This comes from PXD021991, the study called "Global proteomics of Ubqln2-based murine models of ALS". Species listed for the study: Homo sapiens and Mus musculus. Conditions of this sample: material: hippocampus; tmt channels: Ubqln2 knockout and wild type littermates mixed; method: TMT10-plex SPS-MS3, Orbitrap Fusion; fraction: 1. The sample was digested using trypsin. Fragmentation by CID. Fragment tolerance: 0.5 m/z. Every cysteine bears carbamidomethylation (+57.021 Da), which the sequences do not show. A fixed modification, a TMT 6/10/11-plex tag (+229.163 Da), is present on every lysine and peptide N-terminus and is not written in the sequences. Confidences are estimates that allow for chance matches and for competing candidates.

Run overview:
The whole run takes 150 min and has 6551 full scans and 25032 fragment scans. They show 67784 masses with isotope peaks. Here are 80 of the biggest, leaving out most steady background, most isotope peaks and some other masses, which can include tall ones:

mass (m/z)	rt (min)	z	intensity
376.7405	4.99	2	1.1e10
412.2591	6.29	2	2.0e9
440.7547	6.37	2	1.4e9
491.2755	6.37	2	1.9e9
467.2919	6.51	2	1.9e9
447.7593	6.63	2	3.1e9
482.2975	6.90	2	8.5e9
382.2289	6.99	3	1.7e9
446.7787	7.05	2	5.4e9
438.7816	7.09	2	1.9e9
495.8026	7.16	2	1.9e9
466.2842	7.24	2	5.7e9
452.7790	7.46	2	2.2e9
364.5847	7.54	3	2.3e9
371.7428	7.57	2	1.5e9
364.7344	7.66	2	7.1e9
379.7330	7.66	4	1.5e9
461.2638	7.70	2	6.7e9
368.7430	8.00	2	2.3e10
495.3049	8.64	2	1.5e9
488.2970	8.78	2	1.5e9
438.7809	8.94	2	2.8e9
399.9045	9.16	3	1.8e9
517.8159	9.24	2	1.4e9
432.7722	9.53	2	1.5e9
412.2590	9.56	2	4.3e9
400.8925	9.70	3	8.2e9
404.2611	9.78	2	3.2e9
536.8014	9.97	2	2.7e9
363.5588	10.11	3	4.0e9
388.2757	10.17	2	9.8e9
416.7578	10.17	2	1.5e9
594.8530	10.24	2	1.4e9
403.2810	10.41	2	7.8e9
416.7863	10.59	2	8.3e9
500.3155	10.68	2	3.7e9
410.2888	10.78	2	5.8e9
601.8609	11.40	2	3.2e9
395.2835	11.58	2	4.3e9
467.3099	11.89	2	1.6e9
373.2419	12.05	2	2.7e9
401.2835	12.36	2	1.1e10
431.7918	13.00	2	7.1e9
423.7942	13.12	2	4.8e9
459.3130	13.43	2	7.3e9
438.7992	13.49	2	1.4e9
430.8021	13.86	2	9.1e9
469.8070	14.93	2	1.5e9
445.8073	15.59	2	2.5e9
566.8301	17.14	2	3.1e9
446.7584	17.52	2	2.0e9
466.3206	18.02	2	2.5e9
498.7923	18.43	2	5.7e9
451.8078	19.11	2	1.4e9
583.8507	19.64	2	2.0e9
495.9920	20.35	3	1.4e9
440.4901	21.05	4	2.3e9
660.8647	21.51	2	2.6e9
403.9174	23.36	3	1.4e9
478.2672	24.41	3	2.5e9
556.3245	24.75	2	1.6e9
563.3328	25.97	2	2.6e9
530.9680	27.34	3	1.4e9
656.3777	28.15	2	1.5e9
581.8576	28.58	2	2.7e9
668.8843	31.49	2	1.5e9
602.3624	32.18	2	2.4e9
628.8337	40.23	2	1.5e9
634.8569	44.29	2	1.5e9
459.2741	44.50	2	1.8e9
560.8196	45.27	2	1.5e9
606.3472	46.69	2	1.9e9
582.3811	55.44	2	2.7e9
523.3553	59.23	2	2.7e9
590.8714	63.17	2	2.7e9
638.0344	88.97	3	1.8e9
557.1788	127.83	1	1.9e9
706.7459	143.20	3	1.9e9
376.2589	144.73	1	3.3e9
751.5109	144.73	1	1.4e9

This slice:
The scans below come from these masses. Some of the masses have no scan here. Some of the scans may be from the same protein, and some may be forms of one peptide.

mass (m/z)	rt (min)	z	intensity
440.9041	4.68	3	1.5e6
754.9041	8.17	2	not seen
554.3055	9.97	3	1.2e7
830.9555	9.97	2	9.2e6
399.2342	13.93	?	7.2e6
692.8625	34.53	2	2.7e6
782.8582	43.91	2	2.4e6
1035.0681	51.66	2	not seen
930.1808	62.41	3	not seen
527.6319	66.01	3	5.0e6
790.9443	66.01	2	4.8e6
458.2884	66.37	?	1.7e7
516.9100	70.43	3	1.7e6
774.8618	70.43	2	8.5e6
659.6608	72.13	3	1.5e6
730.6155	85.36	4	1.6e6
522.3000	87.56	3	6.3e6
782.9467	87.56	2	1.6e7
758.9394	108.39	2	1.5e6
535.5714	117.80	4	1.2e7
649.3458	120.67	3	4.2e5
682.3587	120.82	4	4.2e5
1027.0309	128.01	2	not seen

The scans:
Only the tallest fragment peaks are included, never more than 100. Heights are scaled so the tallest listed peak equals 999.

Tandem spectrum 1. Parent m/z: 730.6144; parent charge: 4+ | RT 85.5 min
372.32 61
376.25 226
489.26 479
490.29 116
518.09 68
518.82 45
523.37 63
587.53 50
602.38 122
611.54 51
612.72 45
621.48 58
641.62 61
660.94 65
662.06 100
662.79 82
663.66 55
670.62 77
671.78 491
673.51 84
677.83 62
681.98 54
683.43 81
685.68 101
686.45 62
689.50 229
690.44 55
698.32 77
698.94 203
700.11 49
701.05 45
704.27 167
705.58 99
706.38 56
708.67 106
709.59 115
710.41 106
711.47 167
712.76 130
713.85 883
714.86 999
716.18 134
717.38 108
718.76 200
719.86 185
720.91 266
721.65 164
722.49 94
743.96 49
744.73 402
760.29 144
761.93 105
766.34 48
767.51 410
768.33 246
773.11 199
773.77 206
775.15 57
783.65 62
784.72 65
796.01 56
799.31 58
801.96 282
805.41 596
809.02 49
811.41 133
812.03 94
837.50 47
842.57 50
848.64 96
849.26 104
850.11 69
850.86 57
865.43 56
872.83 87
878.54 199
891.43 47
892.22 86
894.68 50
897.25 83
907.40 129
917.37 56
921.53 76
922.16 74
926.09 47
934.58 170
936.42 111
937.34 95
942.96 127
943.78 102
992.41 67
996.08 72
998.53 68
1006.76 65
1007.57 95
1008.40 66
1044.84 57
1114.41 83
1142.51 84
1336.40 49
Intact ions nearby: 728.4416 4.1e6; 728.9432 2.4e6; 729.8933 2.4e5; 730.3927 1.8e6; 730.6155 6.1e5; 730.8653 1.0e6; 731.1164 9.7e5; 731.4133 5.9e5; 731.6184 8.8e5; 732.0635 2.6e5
Candidates:
  DIEYDAVEGDQHNCHFASILK	confident, 99%
Protein: Diacylglycerol lipase-beta (Daglb, Q91WC9)
Labelled peaks: 376.25 [y1], 489.26 [y2], 490.29 [y2 iso1], 602.38 [y3], 662.06 [y15(3+)], 671.78 [b15(3+)], 689.50 [y4], 690.44 [y4 iso1], 720.91 [b16(3+)], 744.73 [b17(3+)], 760.29 [y5], 865.43 [b5], 878.54 [y13(2+)], 907.40 [y6], 936.42 [b6], 942.96 [y14(2+)], 992.41 [y15(2+)]

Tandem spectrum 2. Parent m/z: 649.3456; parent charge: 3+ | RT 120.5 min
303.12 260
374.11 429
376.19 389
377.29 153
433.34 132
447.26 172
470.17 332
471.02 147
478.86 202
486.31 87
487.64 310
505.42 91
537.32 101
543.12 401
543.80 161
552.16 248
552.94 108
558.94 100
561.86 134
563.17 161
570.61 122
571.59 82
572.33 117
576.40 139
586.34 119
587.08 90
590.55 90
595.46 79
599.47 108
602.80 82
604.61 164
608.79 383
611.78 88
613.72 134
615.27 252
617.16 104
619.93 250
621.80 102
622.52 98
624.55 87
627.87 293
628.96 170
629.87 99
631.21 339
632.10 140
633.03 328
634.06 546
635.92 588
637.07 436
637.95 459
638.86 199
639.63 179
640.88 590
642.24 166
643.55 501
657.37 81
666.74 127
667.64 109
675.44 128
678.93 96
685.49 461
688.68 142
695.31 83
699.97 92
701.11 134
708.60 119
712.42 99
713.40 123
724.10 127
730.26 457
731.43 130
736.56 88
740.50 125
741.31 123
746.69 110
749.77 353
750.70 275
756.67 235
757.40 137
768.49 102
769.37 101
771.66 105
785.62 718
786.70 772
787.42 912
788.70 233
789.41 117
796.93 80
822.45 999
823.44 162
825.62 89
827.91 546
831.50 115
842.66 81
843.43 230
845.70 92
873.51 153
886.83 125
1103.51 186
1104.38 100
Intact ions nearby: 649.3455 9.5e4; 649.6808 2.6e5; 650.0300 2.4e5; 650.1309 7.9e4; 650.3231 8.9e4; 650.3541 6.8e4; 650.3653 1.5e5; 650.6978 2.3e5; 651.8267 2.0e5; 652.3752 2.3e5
Candidates:
  LCQELTEIDQLAQR	fairly confident, 90%
Protein: Centrosomal protein of 135 kDa (Cep135, Q6P5D4)
Labelled peaks: 303.12 [y2], 374.11 [y3], 537.32 [y9(2+)], 552.16 [b7(2+)], 608.79 [b8(2+)], 615.27 [y5], 631.21 [b3], 632.10 [b3 iso1], 643.55 [precursor-H2O(3+)], 730.26 [y6], 731.43 [y6 iso1], 786.70 [b11(2+)], 822.45 [b12(2+)], 843.43 [y7], 1103.51 [b7], 1104.38 [b7 iso1]

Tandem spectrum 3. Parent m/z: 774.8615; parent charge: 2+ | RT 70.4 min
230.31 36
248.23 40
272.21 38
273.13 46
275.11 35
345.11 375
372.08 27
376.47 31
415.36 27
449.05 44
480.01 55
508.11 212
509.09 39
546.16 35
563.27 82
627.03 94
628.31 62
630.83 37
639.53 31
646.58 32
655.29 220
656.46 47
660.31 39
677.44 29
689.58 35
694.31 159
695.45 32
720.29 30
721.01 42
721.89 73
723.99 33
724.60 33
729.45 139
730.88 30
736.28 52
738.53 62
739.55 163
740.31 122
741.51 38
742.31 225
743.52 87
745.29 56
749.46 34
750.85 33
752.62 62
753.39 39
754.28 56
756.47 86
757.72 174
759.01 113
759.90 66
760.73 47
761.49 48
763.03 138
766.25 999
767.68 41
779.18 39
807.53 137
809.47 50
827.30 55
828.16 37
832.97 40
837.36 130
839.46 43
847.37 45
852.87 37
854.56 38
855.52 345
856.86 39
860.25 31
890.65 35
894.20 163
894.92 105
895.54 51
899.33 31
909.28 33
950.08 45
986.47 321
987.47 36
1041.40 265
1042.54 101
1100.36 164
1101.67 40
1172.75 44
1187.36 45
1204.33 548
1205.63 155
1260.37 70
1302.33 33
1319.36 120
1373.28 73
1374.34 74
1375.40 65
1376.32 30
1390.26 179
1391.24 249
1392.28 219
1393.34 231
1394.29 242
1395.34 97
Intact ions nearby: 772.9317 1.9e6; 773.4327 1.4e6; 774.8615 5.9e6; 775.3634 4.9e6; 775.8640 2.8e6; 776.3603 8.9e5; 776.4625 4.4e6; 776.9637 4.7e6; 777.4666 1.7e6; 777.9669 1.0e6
Candidates:
  DYFSLMNCNR	confident, 99%
Protein: Iron-sulfur cluster co-chaperone protein HscB (Hscb, Q8K3A0)
Labelled peaks: 345.11 [b1], 449.05 [y3], 508.11 [b2], 509.09 [b2 iso1], 546.16 [y4-NH3], 563.27 [y4], 655.29 [b3], 656.46 [b3 iso1], 694.31 [y5], 695.45 [y5 iso1], 742.31 [b4], 766.25 [precursor-H2O(2+)], 807.53 [y6], 837.36 [b5-H2O], 855.52 [b5], 894.20 [y7], 986.47 [b6], 987.47 [b6 iso1], 1041.40 [y8], 1042.54 [y8 iso1], 1100.36 [b7], 1187.36 [y9-NH3], 1204.33 [y9], 1260.37 [b8]

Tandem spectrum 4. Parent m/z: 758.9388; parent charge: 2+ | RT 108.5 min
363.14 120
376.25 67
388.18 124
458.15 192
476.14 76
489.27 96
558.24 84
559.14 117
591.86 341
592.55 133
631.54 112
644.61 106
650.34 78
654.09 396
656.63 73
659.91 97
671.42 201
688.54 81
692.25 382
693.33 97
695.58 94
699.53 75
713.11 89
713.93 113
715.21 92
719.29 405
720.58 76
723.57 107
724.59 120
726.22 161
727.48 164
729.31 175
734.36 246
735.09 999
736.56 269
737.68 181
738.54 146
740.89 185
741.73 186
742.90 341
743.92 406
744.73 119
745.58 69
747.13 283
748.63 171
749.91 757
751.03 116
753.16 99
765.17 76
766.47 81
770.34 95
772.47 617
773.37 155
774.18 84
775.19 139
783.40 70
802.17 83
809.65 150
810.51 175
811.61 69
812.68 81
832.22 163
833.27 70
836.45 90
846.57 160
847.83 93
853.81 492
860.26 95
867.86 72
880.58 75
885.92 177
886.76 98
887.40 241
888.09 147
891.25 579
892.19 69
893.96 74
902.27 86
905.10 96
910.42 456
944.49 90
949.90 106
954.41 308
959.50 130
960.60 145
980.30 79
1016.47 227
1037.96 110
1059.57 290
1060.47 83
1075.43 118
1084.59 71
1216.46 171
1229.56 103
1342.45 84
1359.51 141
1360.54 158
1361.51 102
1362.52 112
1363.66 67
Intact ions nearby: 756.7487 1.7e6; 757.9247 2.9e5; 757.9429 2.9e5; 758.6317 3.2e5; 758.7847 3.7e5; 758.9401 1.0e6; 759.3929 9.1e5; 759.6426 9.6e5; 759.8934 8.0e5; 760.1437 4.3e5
Candidates:
  ASLGLVCEIGLR	fairly confident, 90%
Protein: Protein strawberry notch homolog 1 (Sbno1, Q689Z5)
Labelled peaks: 388.18 [b2], 458.15 [y4], 558.24 [b4], 671.42 [b5], 729.31 [y6-H2O], 747.13 [y6], 749.91 [precursor-H2O(2+)], 770.34 [b6], 846.57 [y7], 959.50 [y8], 1016.47 [y9], 1059.57 [b8], 1060.47 [b8 iso1], 1216.46 [y11], 1229.56 [b10]

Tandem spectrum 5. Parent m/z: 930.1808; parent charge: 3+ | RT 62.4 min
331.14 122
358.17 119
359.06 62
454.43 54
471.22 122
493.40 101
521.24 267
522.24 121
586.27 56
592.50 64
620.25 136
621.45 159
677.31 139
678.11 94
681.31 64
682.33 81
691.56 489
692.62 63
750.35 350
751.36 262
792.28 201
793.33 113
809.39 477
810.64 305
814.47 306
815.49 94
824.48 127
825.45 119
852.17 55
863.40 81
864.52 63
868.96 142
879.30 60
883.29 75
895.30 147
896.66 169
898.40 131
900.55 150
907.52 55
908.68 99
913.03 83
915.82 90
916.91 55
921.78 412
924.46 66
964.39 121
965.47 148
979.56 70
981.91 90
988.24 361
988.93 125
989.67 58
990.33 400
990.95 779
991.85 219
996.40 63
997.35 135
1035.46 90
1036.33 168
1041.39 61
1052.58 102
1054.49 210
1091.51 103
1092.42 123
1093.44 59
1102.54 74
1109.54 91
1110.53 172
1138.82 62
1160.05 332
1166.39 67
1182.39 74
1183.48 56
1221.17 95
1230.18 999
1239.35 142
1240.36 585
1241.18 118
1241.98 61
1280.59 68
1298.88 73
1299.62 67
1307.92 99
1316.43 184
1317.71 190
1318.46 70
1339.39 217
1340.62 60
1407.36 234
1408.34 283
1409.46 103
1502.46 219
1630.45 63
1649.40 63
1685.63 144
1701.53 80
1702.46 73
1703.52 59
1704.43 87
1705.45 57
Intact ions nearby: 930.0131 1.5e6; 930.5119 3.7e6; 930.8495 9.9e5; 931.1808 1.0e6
Candidates:
  TPSAVEPLKPQEEDQPIPAQR	confident, 99%
Protein: Serine/threonine-protein kinase Nek4 (Nek4, Q9Z1J2)
Labelled peaks: 331.14 [b1], 471.22 [y4], 586.27 [b4], 681.31 [y6], 691.56 [b9(2+)], 809.39 [y7], 814.47 [b6], 815.49 [b6 iso1], 868.96 [b12(2+)], 907.52 [y8-NH3], 988.24 [y15(2+)], 990.95 [b14(2+)], 1035.46 [y9-H2O], 1052.58 [y16(2+)], 1054.49 [b15(2+)], 1160.05 [b17(2+)], 1182.39 [y10], 1183.48 [y10 iso1], 1298.88 [b20-H2O(2+)], 1307.92 [b20(2+)]

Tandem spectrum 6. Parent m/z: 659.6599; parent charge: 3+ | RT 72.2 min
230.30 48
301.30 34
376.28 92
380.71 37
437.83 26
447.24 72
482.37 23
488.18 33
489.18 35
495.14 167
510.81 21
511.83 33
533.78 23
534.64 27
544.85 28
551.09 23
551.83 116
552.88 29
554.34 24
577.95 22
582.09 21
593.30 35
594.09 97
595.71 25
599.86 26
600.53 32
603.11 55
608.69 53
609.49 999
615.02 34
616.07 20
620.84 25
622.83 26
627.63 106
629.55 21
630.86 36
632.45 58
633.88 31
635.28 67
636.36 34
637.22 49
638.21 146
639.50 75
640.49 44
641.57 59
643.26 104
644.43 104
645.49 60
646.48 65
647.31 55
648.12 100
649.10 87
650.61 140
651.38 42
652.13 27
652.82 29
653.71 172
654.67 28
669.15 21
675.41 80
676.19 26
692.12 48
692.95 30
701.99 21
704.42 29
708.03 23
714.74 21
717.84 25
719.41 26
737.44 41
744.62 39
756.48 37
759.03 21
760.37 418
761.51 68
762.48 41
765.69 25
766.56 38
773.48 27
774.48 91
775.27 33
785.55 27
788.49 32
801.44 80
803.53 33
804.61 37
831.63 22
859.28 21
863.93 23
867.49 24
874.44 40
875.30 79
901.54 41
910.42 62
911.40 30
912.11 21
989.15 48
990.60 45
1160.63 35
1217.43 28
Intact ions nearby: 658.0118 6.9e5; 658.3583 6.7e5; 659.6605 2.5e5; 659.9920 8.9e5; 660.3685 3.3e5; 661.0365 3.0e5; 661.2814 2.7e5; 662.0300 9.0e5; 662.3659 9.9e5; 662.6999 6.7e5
Candidates: not identified

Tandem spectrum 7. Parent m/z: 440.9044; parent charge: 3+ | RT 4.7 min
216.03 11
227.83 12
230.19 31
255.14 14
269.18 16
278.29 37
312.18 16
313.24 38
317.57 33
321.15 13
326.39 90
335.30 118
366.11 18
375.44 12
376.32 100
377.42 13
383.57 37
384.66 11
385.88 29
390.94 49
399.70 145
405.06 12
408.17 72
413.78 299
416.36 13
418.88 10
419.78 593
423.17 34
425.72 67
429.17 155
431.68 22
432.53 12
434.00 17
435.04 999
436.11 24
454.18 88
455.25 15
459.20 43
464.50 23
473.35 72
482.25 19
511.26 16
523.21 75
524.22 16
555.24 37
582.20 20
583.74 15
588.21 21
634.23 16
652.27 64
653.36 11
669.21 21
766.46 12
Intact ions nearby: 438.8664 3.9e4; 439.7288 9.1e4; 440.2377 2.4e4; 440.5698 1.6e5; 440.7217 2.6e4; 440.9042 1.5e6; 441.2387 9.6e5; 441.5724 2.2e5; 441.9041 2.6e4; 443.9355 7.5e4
Candidates:
  SHTNEM[Oxidation]K	confident, 99%
Protein: Serine/threonine-protein kinase Nek4 (Nek4, Q9Z1J2)
Labelled peaks: 278.29 [b3(2+)], 326.39 [b4-H2O(2+) or y3(2+)], 335.30 [b4(2+)], 376.32 [y1], 377.42 [y1 iso1], 383.57 [y4(2+)], 399.70 [b5(2+)], 435.04 [precursor-H2O(3+)], 454.18 [b2], 455.25 [b2 iso1], 473.35 [b6(2+)], 523.21 [y2], 524.22 [y2 iso1], 555.24 [b3], 652.27 [y3], 653.36 [y3 iso1], 669.21 [b4]

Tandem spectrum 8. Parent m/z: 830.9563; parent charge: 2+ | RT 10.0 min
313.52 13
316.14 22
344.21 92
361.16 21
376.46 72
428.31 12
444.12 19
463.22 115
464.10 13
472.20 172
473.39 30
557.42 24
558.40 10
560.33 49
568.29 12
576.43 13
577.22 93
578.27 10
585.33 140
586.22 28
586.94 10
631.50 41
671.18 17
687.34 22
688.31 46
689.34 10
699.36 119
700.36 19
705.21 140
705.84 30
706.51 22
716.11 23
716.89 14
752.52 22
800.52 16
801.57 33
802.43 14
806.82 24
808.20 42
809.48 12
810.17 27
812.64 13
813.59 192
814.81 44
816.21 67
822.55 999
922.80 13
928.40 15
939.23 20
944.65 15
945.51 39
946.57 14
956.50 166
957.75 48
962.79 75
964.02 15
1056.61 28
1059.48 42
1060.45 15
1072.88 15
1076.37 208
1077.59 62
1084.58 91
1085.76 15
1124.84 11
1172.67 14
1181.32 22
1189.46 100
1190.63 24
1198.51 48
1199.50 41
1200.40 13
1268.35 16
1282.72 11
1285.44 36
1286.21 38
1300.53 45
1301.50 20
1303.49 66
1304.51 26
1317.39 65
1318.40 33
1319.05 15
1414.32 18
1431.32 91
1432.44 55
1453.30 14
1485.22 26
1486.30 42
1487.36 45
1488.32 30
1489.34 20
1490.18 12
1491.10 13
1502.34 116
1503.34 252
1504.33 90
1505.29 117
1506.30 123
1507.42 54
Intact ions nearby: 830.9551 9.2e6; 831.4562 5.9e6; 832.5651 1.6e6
Candidates:
  NQLNQEQNSK	confident, 99%
Protein: Apoptosis-stimulating of p53 protein 1 (Ppp1r13b, Q62415)
Labelled peaks: 316.14 [a1], 344.21 [b1], 463.22 [y2], 464.10 [y2 iso1], 472.20 [b2], 473.39 [b2 iso1], 557.42 [a3], 560.33 [y3-NH3], 577.22 [y3], 578.27 [y3 iso1], 585.33 [b3], 586.22 [b3 iso1], 687.34 [y4-H2O], 688.31 [y4-NH3], 689.34 [y4-NH3 iso1], 699.36 [b4], 700.36 [b4 iso1], 705.21 [y4], 945.51 [y6-NH3], 946.57 [y6-NH3 iso1], 956.50 [b6], 1059.48 [y7-NH3], 1060.45 [y7-NH3 iso1], 1076.37 [y7], 1084.58 [b7], 1085.76 [b7 iso1], 1189.46 [y8], 1190.63 [y8 iso1], 1198.51 [b8], 1199.50 [b8 iso1], 1285.44 [b9], 1300.53 [y9-NH3], 1301.50 [y9-NH3 iso1]

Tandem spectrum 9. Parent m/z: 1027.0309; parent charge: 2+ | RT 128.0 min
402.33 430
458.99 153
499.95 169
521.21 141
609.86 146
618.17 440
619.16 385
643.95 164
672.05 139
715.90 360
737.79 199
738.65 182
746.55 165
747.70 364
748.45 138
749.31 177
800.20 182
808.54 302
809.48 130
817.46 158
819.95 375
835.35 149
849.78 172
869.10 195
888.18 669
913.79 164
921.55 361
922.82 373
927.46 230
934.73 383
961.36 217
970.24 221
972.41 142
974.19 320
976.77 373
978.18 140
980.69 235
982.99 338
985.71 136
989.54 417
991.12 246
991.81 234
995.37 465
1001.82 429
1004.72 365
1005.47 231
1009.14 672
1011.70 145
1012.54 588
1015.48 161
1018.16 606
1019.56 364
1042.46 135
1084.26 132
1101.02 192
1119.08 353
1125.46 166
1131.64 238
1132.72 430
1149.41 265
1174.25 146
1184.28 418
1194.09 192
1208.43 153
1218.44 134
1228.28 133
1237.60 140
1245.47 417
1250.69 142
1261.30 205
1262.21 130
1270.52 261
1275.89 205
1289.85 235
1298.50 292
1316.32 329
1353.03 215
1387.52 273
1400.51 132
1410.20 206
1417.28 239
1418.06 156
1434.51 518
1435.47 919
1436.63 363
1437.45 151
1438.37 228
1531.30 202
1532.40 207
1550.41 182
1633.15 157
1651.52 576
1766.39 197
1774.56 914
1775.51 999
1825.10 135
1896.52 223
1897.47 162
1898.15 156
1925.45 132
Candidates:
  GDTDQASN[Deamidated]ILASFGLSAR	fairly confident, 85%
  something else	doubtful, 15%
Protein: Matrin-3 (Matr3, Q8K310)
Labelled peaks: 402.33 [b2], 618.17 [b4], 800.20 [b6-NH3], 808.54 [y8], 809.48 [y8 iso1], 817.46 [b6 or y16-H2O(2+)], 921.55 [y9], 1018.16 [precursor-H2O(2+)], 1019.56 [b8], 1149.41 [y11], 1245.47 [b10], 1298.50 [b11-H2O], 1316.32 [b11], 1435.47 [y14], 1436.63 [y14 iso1], 1651.52 [y16]

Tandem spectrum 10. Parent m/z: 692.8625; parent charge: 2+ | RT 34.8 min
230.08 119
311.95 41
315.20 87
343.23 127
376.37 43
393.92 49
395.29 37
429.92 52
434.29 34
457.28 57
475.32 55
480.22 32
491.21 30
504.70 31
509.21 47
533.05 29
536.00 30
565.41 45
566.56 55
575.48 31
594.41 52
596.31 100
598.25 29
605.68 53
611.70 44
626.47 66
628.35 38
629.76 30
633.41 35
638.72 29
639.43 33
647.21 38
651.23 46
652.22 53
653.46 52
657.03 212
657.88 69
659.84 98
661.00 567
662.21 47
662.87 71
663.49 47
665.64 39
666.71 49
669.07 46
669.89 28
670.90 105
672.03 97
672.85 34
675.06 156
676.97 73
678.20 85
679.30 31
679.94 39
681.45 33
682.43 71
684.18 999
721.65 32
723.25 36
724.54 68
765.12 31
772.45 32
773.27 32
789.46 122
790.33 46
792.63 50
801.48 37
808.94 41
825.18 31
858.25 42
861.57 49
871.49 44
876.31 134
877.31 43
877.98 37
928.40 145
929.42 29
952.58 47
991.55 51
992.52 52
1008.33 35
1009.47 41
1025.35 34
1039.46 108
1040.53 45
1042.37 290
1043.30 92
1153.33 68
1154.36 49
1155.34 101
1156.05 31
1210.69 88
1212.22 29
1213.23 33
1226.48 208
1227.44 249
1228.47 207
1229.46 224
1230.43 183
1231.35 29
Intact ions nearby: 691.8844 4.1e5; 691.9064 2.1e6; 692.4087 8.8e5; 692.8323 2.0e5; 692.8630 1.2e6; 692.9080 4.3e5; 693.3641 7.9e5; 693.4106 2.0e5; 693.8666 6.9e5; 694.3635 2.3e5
Candidates:
  LNGFQSYNGR	confident, 99%
Protein: Apoptosis-stimulating of p53 protein 1 (Ppp1r13b, Q62415)
Labelled peaks: 315.20 [a1], 343.23 [b1], 457.28 [b2], 491.21 [y4-H2O], 509.21 [y4], 596.31 [y5], 633.41 [a4], 661.00 [b4], 684.18 [precursor-H2O(2+)], 772.45 [b5-NH3], 789.46 [b5], 790.33 [b5 iso1], 871.49 [y7], 876.31 [b6], 877.31 [b6 iso1], 928.40 [y8], 929.42 [y8 iso1], 1039.46 [b7], 1040.53 [b7 iso1], 1042.37 [y9], 1043.30 [y9 iso1], 1210.69 [b9]

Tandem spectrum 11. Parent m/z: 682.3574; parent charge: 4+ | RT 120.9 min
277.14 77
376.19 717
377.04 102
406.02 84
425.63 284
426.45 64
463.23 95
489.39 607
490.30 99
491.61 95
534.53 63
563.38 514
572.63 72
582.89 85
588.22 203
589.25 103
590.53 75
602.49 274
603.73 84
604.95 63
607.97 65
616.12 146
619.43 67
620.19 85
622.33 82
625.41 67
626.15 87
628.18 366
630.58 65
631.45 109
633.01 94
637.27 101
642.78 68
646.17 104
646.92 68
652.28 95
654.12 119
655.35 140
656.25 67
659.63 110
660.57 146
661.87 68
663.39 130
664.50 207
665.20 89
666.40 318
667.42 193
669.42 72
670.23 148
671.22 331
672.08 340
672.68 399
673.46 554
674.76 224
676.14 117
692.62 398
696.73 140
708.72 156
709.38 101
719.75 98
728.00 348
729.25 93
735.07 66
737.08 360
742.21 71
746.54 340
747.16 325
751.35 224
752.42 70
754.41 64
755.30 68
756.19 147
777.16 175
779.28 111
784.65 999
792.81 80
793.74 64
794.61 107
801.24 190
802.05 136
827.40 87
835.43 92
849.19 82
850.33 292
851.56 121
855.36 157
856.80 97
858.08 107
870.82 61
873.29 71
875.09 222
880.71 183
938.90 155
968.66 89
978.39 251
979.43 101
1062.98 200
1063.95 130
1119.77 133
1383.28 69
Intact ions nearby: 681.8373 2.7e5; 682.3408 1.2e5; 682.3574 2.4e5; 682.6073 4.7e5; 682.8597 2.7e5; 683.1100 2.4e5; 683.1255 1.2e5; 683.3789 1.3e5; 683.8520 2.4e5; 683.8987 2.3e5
Candidates:
  TGEAYVQFEEPEMANQALLK	confident, 99%
Protein: G-rich sequence factor 1 (Grsf1, Q8C5Q4)
Labelled peaks: 376.19 [y1], 377.04 [y1 iso1], 489.39 [y2], 490.30 [y2 iso1], 563.38 [b8(2+)], 588.22 [b4], 589.25 [b4 iso1], 602.49 [y3], 655.35 [y4-H2O], 656.25 [y4-H2O iso1], 672.68 [y10(2+)], 673.46 [y4], 692.62 [b10(2+)], 728.00 [y11-H2O(2+)], 737.08 [y11(2+)], 751.35 [b5], 752.42 [b5 iso1], 801.24 [y12(2+) or y5], 850.33 [b6], 870.82 [b13(2+)], 875.09 [y13(2+)], 938.90 [y14(2+)], 978.39 [b7], 979.43 [b7 iso1], 1062.98 [b17(2+)], 1119.77 [b18(2+)]

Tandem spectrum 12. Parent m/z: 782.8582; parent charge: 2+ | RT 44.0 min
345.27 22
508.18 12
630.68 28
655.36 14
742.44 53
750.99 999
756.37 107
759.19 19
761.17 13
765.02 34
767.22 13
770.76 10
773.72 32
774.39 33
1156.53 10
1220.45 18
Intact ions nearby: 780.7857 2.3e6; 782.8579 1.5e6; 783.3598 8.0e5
Against scan 3, the neutral mass is about 15.99 Da heavier. The peaks in common include scan 3's b1, b3 and b4.
Candidates:
  DYFSLM[Oxidation]NCNR	fairly confident, 90%
Protein: Iron-sulfur cluster co-chaperone protein HscB (Hscb, Q8K3A0)
Labelled peaks: 345.27 [b1], 655.36 [b3], 742.44 [b4], 773.72 [precursor-H2O(2+)]

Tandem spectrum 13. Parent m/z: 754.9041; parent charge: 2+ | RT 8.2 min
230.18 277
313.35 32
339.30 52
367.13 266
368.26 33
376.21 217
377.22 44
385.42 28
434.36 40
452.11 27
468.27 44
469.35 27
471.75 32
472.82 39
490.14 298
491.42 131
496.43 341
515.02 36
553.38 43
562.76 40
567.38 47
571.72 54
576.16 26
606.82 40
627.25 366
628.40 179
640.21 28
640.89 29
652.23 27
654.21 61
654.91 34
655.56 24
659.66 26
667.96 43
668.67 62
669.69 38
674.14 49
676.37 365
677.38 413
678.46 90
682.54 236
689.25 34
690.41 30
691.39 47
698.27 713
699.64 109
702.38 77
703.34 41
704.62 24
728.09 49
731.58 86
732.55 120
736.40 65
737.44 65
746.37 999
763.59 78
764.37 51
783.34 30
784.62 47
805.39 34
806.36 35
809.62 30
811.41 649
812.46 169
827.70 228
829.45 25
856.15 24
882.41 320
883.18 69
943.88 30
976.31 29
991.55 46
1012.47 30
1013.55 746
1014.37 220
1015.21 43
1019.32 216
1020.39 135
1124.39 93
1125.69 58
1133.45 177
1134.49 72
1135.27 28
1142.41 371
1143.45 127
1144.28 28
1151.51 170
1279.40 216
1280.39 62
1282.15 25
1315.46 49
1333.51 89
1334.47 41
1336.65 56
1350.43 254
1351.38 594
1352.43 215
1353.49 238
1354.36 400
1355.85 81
Candidates:
  HEWEAHNK	confident, 99%
Protein: Spectrin beta chain, non-erythrocytic 1 (Sptbn1, Q62261)
Labelled peaks: 339.30 [a1], 367.13 [b1], 368.26 [b1 iso1], 376.21 [y1], 377.22 [y1 iso1], 468.27 [a2], 490.14 [y2], 496.43 [b2], 627.25 [y3], 628.40 [y3 iso1], 654.21 [a3], 682.54 [b3], 698.27 [y4], 811.41 [b4], 812.46 [b4 iso1], 882.41 [b5], 1013.55 [y6], 1014.37 [y6 iso1], 1019.32 [b6], 1020.39 [b6 iso1], 1124.39 [y7-H2O], 1133.45 [b7], 1134.49 [b7 iso1], 1142.41 [y7], 1143.45 [y7 iso1]

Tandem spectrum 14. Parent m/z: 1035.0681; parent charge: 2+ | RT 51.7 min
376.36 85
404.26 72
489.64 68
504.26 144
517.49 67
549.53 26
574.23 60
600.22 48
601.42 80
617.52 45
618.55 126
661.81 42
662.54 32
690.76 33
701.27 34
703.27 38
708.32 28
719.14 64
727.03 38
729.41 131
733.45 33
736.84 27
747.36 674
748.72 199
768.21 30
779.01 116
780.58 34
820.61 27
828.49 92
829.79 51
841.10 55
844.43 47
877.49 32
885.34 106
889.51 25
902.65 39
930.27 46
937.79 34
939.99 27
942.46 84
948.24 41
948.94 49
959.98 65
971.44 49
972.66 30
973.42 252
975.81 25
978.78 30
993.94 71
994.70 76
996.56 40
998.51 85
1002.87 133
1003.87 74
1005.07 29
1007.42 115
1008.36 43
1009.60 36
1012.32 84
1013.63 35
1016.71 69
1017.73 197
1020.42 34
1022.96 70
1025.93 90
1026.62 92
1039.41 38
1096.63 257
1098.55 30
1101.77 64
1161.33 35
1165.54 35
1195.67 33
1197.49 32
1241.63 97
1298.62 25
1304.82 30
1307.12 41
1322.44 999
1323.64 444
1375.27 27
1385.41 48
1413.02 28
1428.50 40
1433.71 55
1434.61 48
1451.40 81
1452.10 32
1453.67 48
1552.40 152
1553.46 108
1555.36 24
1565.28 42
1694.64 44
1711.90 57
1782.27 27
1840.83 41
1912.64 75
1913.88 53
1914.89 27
Candidates:
  SSITEPEGPGGPNIQK	confident, 99%
Protein: Apoptosis-stimulating of p53 protein 1 (Ppp1r13b, Q62415)
Labelled peaks: 376.36 [y1 or a2], 404.26 [b2], 504.26 [y2], 617.52 [y3], 618.55 [b4], 661.81 [y11(2+)], 729.41 [b5-H2O], 747.36 [b5], 828.49 [y5], 844.43 [b6], 885.34 [y6], 942.46 [y7], 973.42 [b7], 1012.32 [b8-H2O], 1025.93 [precursor-H2O(2+)], 1039.41 [y8], 1096.63 [y9], 1241.63 [b11], 1322.44 [y11], 1433.71 [y12-H2O], 1451.40 [y12]

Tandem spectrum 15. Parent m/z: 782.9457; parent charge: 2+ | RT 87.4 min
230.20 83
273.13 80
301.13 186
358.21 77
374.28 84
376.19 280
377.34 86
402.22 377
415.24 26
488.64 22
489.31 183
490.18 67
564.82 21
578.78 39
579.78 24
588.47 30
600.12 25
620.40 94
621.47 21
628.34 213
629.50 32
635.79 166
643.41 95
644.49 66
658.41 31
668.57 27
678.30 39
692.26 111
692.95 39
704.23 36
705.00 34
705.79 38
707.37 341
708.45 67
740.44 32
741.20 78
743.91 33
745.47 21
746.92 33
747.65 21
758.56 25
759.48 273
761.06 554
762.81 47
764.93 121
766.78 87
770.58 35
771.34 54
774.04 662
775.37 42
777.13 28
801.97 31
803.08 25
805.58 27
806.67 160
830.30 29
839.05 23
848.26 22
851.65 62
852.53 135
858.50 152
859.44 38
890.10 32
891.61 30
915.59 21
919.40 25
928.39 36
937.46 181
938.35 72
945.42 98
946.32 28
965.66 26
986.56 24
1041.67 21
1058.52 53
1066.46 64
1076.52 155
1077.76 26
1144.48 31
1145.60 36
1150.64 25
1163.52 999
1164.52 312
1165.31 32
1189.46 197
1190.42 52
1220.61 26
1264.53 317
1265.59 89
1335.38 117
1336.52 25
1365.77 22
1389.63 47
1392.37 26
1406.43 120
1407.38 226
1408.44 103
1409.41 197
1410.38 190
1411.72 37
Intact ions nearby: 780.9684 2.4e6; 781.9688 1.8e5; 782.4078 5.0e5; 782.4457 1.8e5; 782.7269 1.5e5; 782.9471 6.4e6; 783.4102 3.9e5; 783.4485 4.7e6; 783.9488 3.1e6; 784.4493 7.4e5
Candidates:
  ATPEMVSMLK	confident, 99%
Protein: Glutaryl-CoA dehydrogenase, mitochondrial (Gcdh, Q60759)
Labelled peaks: 273.13 [a1], 301.13 [b1], 358.21 [y1-H2O], 374.28 [a2], 376.19 [y1], 377.34 [y1 iso1], 402.22 [b2], 489.31 [y2], 490.18 [y2 iso1], 620.40 [y3], 621.47 [y3 iso1], 628.34 [b4], 629.50 [b4 iso1], 707.37 [y4], 708.45 [y4 iso1], 759.48 [b5], 774.04 [precursor-H2O(2+)], 858.50 [b6], 859.44 [b6 iso1], 919.40 [y6-H2O], 937.46 [y6], 938.35 [y6 iso1], 945.42 [b7], 946.32 [b7 iso1], 1058.52 [b8-H2O], 1066.46 [y7], 1076.52 [b8], 1145.60 [y8-H2O], 1163.52 [y8], 1164.52 [y8 iso1], 1189.46 [b9], 1190.42 [b9 iso1], 1264.53 [y9], 1265.59 [y9 iso1]

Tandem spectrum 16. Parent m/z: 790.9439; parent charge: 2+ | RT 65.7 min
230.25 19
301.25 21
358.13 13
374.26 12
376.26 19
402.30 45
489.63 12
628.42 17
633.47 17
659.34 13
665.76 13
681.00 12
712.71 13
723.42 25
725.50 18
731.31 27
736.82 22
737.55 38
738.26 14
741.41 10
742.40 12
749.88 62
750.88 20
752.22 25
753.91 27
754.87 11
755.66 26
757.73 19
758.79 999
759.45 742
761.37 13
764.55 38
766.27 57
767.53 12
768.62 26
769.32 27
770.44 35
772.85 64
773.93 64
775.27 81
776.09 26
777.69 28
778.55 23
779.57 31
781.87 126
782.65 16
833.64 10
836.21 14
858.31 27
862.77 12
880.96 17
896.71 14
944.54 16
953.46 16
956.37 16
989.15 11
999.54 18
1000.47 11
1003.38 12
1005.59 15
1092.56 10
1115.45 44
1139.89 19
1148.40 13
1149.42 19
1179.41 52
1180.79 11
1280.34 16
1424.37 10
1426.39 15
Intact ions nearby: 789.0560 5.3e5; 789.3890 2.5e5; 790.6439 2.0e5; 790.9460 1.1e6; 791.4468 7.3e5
Compared with scan 15, this peptide measures about 16.00 Da heavier. The peaks in common include scan 15's b1, b2, b5 and b6. Moved by the same mass: that scan's y4 to 723.42.
Candidates:
  ATPEMVSM[Oxidation]LK	confident, 98%
Protein: Glutaryl-CoA dehydrogenase, mitochondrial (Gcdh, Q60759)
Labelled peaks: 301.25 [b1], 402.30 [b2], 723.42 [y4], 731.31 [a5], 759.45 [b5], 781.87 [precursor-H2O(2+)], 858.31 [b6]

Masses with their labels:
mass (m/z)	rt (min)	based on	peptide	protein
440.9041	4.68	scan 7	SHTNEM[Oxidation]K	Nek4
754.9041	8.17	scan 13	HEWEAHNK	Sptbn1
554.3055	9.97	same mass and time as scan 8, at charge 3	NQLNQEQNSK	Ppp1r13b
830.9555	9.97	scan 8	NQLNQEQNSK	Ppp1r13b
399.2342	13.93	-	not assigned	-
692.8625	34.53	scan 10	LNGFQSYNGR	Ppp1r13b
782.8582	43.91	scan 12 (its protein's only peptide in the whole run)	DYFSLM[Oxidation]NCNR	Hscb (rests on one peptide)
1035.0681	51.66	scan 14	SSITEPEGPGGPNIQK	Ppp1r13b
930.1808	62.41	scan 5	TPSAVEPLKPQEEDQPIPAQR	Nek4
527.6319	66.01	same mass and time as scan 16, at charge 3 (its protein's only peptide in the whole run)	ATPEMVSM[Oxidation]LK	Gcdh (rests on one peptide)
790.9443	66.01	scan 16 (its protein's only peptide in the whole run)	ATPEMVSM[Oxidation]LK	Gcdh (rests on one peptide)
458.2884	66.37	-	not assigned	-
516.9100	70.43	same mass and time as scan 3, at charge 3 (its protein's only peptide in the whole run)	DYFSLMNCNR	Hscb (rests on one peptide)
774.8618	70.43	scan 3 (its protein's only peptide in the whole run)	DYFSLMNCNR	Hscb (rests on one peptide)
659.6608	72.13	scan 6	not assigned	-
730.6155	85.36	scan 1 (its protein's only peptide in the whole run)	DIEYDAVEGDQHNCHFASILK	Daglb (rests on one peptide)
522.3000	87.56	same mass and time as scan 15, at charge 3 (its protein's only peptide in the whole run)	ATPEMVSMLK	Gcdh (rests on one peptide)
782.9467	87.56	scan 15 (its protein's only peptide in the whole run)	ATPEMVSMLK	Gcdh (rests on one peptide)
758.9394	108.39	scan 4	ASLGLVCEIGLR	Sbno1
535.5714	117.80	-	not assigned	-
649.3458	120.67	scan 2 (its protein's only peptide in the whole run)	LCQELTEIDQLAQR	Cep135 (rests on one peptide)
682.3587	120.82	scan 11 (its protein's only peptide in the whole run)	TGEAYVQFEEPEMANQALLK	Grsf1 (rests on one peptide)
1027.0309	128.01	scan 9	GDTDQASN[Deamidated]ILASFGLSAR	Matr3

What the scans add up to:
- Scans 5 and 7: 2 peptides of Serine/threonine-protein kinase Nek4 (Nek4, Q9Z1J2). These scans cover residues 582-602 and 652-658 of its 792 residues.
- Scans 8, 10 and 14: 3 peptides of Apoptosis-stimulating of p53 protein 1 (Ppp1r13b, Q62415). These scans cover residues 250-259, 279-288 and 707-722 of its 1087 residues.